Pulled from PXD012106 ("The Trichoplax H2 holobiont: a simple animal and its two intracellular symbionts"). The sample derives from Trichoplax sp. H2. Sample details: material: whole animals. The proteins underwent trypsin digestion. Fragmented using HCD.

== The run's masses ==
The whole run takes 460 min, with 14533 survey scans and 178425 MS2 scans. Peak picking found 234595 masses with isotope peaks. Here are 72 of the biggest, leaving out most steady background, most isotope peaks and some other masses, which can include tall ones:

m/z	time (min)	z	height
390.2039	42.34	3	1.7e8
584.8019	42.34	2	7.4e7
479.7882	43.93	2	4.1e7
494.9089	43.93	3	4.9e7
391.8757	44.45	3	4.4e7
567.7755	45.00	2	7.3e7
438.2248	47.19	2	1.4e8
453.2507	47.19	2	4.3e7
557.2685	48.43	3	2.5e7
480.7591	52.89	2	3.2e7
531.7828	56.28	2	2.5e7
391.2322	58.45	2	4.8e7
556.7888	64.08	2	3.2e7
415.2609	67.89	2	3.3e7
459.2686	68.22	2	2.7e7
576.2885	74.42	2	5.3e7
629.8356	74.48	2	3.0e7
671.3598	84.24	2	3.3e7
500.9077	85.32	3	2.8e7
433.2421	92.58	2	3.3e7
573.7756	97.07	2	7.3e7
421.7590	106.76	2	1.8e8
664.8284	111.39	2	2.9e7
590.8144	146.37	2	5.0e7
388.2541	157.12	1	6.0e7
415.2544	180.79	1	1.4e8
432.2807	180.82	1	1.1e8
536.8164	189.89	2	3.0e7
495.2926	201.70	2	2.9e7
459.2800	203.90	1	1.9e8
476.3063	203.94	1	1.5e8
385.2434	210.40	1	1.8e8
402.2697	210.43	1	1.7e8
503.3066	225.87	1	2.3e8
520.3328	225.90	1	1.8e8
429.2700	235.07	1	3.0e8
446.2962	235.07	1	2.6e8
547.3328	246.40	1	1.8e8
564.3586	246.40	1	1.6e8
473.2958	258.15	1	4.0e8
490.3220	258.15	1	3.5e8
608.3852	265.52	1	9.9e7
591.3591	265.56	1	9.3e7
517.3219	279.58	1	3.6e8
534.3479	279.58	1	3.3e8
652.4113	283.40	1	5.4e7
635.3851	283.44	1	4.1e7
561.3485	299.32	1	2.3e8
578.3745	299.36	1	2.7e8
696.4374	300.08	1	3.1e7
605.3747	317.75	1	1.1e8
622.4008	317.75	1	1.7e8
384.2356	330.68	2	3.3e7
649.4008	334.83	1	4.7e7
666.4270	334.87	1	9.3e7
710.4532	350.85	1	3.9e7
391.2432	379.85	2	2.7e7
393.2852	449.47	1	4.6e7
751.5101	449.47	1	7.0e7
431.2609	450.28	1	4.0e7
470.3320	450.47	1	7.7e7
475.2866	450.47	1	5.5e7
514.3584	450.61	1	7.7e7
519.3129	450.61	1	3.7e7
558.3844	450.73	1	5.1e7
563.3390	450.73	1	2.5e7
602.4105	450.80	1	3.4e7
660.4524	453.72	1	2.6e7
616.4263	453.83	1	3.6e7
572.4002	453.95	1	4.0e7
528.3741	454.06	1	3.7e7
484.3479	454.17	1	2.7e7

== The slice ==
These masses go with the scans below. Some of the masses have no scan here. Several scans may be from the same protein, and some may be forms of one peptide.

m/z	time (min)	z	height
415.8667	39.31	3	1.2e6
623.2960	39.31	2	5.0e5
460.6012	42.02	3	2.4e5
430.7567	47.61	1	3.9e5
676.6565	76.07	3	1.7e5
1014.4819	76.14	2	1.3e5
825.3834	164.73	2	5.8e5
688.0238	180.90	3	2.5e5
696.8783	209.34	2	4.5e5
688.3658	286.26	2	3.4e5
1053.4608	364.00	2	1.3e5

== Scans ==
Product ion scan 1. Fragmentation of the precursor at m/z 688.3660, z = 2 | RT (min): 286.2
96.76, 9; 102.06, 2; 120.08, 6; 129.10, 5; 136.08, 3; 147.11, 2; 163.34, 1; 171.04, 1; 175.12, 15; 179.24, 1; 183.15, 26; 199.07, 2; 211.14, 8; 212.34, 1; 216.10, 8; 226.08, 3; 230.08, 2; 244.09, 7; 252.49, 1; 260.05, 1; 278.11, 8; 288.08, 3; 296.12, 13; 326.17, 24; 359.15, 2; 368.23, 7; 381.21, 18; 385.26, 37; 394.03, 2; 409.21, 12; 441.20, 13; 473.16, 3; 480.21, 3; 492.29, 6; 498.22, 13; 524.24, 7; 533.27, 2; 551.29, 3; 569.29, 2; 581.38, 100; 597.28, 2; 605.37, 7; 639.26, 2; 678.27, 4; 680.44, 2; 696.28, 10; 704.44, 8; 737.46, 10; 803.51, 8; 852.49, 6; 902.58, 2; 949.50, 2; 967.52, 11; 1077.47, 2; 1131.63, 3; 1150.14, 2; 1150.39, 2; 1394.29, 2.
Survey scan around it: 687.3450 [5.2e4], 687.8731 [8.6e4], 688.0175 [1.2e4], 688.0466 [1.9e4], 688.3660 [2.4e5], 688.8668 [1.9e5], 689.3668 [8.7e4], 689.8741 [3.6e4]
Explained peaks:
y5: 581.38
y3: 385.26
internal PI-CO: 183.15
internal PID: 326.17
a4: 381.21
y1: 175.12
internal PIDDG: 498.22
internal PIDD: 441.20
b3: 296.12
b4: 409.21
y9: 967.52
b7: 696.28
y7: 737.46
b3-H2O: 278.11
internal PI: 211.14
b5: 524.24
y3-NH3: 368.23
y8: 852.49
b7-H2O: 678.27
internal DDG: 288.08
b6: 639.26
y6: 680.44
y9-H2O: 949.50
b2: 199.07
Proposed sequence: [Gln->pyro-Glu]-QSPIDDGVPVPIR (confidence 99%)
Protein: Dihydrolipoamide acetyltransferase component of pyruvate dehydrogenase complex (TRIADDRAFT_28052, B3S109, Trichoplax adhaerens)

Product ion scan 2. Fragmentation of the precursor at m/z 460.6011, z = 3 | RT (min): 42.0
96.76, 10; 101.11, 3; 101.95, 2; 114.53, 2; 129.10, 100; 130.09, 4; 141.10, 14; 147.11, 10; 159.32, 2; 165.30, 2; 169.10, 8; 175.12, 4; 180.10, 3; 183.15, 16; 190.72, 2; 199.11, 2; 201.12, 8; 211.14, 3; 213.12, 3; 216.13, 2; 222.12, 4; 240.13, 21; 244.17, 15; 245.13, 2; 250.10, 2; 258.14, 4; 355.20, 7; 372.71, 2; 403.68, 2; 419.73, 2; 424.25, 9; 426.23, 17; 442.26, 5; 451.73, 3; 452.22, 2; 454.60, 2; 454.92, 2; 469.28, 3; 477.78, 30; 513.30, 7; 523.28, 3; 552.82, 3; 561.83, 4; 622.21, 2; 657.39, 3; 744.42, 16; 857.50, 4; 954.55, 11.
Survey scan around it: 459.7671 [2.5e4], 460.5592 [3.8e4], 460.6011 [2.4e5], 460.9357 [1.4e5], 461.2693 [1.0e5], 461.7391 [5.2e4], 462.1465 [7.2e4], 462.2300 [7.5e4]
Explained peaks:
y1-H2O: 129.10
y9^2: 477.78
b2-H2O: 240.13
b4: 426.23
internal PI-CO: 183.15
y7: 744.42
y2: 244.17
y9: 954.55
y1: 147.11
y4-H2O: 424.25
b3-H2O^2: 169.10
internal IS: 201.12
y10^2: 513.30
b3: 355.20
y4: 442.26
y11^2: 561.83
y8: 857.50
b2: 258.14
y1-NH3: 130.09
y4-NH3^2: 213.12
y9-NH3^2: 469.28
y11-H2O^2: 552.82
y6: 657.39
internal PI: 211.14
b5: 523.28
a1: 101.11
precursor-H2O^3: 454.60
internal SK: 216.13
internal PT: 199.11
y7^2: 372.71
precursor-NH3^3: 454.92
Proposed sequence: KEPAPISSKPTPK (confidence 99%)
Protein: Dihydrolipoamide acetyltransferase component of pyruvate dehydrogenase complex (TRIADDRAFT_28052, B3S109, Trichoplax adhaerens)

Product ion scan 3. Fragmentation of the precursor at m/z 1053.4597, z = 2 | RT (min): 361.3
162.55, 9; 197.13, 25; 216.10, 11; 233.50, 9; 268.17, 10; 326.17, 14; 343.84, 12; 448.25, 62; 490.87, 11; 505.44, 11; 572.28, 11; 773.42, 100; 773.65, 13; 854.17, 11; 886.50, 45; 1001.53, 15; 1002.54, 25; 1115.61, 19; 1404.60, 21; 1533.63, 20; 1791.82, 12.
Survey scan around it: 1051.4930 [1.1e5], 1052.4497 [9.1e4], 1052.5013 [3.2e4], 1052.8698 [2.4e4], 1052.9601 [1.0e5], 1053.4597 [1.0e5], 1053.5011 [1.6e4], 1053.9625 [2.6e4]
Explained peaks: nothing assigned
Proposed sequence: no confident match

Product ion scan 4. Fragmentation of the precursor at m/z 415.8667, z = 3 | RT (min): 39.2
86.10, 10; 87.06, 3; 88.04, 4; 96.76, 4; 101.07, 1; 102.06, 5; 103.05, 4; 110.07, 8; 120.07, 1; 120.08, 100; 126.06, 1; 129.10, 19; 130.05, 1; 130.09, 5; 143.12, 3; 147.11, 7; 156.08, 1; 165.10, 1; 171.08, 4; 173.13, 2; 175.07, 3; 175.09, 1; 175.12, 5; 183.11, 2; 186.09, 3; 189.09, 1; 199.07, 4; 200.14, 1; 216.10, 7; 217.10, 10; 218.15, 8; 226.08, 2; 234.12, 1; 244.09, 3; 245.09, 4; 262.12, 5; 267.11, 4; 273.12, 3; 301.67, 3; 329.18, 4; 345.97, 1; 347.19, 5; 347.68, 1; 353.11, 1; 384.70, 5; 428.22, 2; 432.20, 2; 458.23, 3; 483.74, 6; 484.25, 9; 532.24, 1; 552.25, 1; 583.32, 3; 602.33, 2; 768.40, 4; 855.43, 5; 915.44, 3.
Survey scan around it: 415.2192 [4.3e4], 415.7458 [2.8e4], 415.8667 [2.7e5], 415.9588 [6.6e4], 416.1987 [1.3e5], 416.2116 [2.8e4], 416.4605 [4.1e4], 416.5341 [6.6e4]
Explained peaks:
imm F: 120.08
y1-H2O: 129.10
y4: 484.25
y2: 218.15
imm H: 110.07
y1: 147.11
internal NE-CO: 216.10
y9-H2O^2: 483.74
b2: 262.12
imm E: 102.06
y7^2: 384.70
y1-NH3: 130.09
y3: 347.19
y8: 855.43
internal HE: 267.11
b2-NH3: 245.09
y7: 768.40
y3-H2O: 329.18
y5: 583.32
internal NE: 244.09
internal SGQ: 273.12
imm N: 87.06
internal GQ: 186.09
internal NE-H2O: 226.08
y8^2: 428.22
imm Q: 101.07
a2: 234.12
y2-H2O: 200.14
y6-NH3^2: 347.68
Proposed sequence: FNESGQVHEAK (confidence 99%)
Protein: Dihydrolipoamide acetyltransferase component of pyruvate dehydrogenase complex (TRIADDRAFT_28052, B3S109, Trichoplax adhaerens)

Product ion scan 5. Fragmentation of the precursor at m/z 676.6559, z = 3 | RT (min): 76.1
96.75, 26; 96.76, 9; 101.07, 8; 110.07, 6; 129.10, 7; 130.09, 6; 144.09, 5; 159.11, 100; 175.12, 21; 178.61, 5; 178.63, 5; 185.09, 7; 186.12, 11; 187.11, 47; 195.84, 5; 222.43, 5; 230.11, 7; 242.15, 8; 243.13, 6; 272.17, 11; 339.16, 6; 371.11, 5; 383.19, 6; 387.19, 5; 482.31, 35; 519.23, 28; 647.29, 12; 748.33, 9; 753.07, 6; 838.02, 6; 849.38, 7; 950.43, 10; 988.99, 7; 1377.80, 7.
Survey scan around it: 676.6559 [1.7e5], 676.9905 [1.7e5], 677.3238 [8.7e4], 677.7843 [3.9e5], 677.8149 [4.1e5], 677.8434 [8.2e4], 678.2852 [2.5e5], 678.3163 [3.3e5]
Explained peaks:
a2: 159.11
b2: 187.11
y4: 519.23
y1: 175.12
y5: 647.29
y2: 272.17
y8: 950.43
y6: 748.33
imm Q: 101.07
y7: 849.38
internal TQ: 230.11
Proposed sequence: SVTSTPTTTTTTTTQSC[Carbamidomethyl]PR (confidence 90%)
Protein: Bcl-2-like protein 3 (trbcl2l3, A0A1B1IJP1, Trichoplax adhaerens)

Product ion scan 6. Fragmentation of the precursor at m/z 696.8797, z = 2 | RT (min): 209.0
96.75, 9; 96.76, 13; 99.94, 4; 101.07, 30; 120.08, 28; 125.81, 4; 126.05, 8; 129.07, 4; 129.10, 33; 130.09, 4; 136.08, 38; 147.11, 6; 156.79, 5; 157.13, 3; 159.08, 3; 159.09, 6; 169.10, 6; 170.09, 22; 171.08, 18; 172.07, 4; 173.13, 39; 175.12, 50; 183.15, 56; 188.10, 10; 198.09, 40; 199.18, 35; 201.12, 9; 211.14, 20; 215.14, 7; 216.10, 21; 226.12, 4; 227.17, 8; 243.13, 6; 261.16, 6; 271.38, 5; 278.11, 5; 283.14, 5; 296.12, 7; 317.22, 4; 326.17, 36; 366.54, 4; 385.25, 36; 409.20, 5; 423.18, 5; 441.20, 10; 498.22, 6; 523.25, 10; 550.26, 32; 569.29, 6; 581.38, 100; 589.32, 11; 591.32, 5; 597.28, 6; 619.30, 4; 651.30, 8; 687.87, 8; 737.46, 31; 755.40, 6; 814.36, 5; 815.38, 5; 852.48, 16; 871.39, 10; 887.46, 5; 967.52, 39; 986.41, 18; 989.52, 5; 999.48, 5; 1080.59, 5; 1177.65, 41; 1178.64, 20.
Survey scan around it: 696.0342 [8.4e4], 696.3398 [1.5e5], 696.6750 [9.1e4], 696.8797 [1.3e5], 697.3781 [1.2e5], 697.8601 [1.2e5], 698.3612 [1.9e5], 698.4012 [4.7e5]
Relative to scan 1, this peptide measures about 17.03 Da heavier. The peaks in common include scan 1's y1, y3, y5, y7, y8 and y9. Shifted by that mass: scan 1's b2 to 216.10.
Explained peaks:
y5: 581.38
internal PI-CO: 183.15
y1: 175.12
y11: 1177.65
b2-H2O: 198.09
y9: 967.52
internal PID: 326.17
y3: 385.25
y7: 737.46
a1: 101.07
b2: 216.10
internal PI: 211.14
y8: 852.48
internal PIDD: 441.20
b5-H2O: 523.25
a2: 188.10
precursor-H2O^2: 687.87
b3-NH3: 296.12
internal PIDDGV: 597.28
internal PIDDG: 498.22
b4-NH3: 409.20
y10: 1080.59
Proposed sequence: QSPIDDGVPVPIR (confidence 99%)
Protein: Dihydrolipoamide acetyltransferase component of pyruvate dehydrogenase complex (TRIADDRAFT_28052, B3S109, Trichoplax adhaerens)

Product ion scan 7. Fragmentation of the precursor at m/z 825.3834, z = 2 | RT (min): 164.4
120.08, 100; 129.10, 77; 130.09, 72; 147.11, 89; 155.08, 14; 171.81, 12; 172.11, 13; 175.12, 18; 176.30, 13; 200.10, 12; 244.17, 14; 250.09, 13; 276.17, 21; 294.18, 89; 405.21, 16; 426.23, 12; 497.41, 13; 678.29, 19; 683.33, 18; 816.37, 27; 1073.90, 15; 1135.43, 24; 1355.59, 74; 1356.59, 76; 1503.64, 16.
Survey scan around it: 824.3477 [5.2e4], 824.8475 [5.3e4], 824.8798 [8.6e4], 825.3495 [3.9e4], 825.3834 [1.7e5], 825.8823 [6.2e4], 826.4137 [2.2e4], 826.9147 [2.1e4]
Explained peaks: nothing assigned
Proposed sequence: none found

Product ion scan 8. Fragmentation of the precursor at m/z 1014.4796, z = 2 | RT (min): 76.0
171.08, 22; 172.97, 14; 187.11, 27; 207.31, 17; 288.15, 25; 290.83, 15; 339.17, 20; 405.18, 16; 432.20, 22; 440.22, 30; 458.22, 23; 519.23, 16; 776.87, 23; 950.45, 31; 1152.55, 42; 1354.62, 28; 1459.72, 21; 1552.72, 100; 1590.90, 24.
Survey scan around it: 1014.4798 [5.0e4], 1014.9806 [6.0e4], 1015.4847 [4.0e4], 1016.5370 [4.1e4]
Explained peaks:
y14: 1552.72
y12: 1354.62
b2: 187.11
b3: 288.15
y14^2: 776.87
b5-H2O: 458.22
y3: 432.20
y4: 519.23
Proposed sequence: SVTSTPTTTTTTTTQSC[Carbamidomethyl]PR (confidence 90%)
Protein: Bcl-2-like protein 3 (trbcl2l3, A0A1B1IJP1, Trichoplax adhaerens)

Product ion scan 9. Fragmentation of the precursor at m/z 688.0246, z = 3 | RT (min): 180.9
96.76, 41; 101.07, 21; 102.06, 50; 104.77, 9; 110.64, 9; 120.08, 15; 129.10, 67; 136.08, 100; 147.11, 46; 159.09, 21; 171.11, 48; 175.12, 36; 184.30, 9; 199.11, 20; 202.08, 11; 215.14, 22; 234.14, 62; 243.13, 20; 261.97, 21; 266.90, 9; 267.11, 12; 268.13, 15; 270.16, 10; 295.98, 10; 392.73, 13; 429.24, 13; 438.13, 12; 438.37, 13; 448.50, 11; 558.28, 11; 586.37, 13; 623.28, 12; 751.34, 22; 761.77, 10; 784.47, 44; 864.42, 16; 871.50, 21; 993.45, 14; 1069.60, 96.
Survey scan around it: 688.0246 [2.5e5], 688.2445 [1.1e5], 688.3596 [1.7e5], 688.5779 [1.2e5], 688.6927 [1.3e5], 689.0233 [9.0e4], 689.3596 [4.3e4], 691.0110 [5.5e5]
Explained peaks:
y10: 1069.60
a1: 102.06
y7: 784.47
y1: 175.12
b6: 751.34
imm Q: 101.07
y8: 871.50
b7: 864.42
y5: 586.37
y7^2: 392.73
b2: 267.11
b5: 623.28
Proposed sequence: EHNELQIEPTSPTIQVAR (confidence 99%)
Protein: Bcl-2-like protein 3 (trbcl2l3, A0A1B1IJP1, Trichoplax adhaerens)

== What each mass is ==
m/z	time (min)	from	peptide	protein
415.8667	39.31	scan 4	FNESGQVHEAK	Dihydrolipoamide acetyltransferase component of pyruvate dehydrogenase complex (B3S109)
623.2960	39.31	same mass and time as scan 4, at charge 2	FNESGQVHEAK	Dihydrolipoamide acetyltransferase component of pyruvate dehydrogenase complex (B3S109)
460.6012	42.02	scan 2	KEPAPISSKPTPK	Dihydrolipoamide acetyltransferase component of pyruvate dehydrogenase complex (B3S109)
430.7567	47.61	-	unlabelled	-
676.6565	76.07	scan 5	SVTSTPTTTTTTTTQSC[Carbamidomethyl]PR	trbcl2l3
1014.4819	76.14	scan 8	SVTSTPTTTTTTTTQSC[Carbamidomethyl]PR	trbcl2l3
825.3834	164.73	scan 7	unlabelled	-
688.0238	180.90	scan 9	EHNELQIEPTSPTIQVAR	trbcl2l3
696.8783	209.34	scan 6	QSPIDDGVPVPIR	Dihydrolipoamide acetyltransferase component of pyruvate dehydrogenase complex (B3S109)
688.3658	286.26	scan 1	[Gln->pyro-Glu]-QSPIDDGVPVPIR	Dihydrolipoamide acetyltransferase component of pyruvate dehydrogenase complex (B3S109)
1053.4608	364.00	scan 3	unlabelled	-

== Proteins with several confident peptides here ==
- Scans 1, 2, 4 and 6: 3 peptides of Dihydrolipoamide acetyltransferase component of pyruvate dehydrogenase complex (TRIADDRAFT_28052, B3S109, Trichoplax adhaerens). These scans cover residues 161-186 and 358-368 of its 408 residues.
- Scans 5, 8 and 9: 2 peptides of Bcl-2-like protein 3 (trbcl2l3, A0A1B1IJP1, Trichoplax adhaerens). These scans cover residues 30-48 and 88-105 of its 241 residues.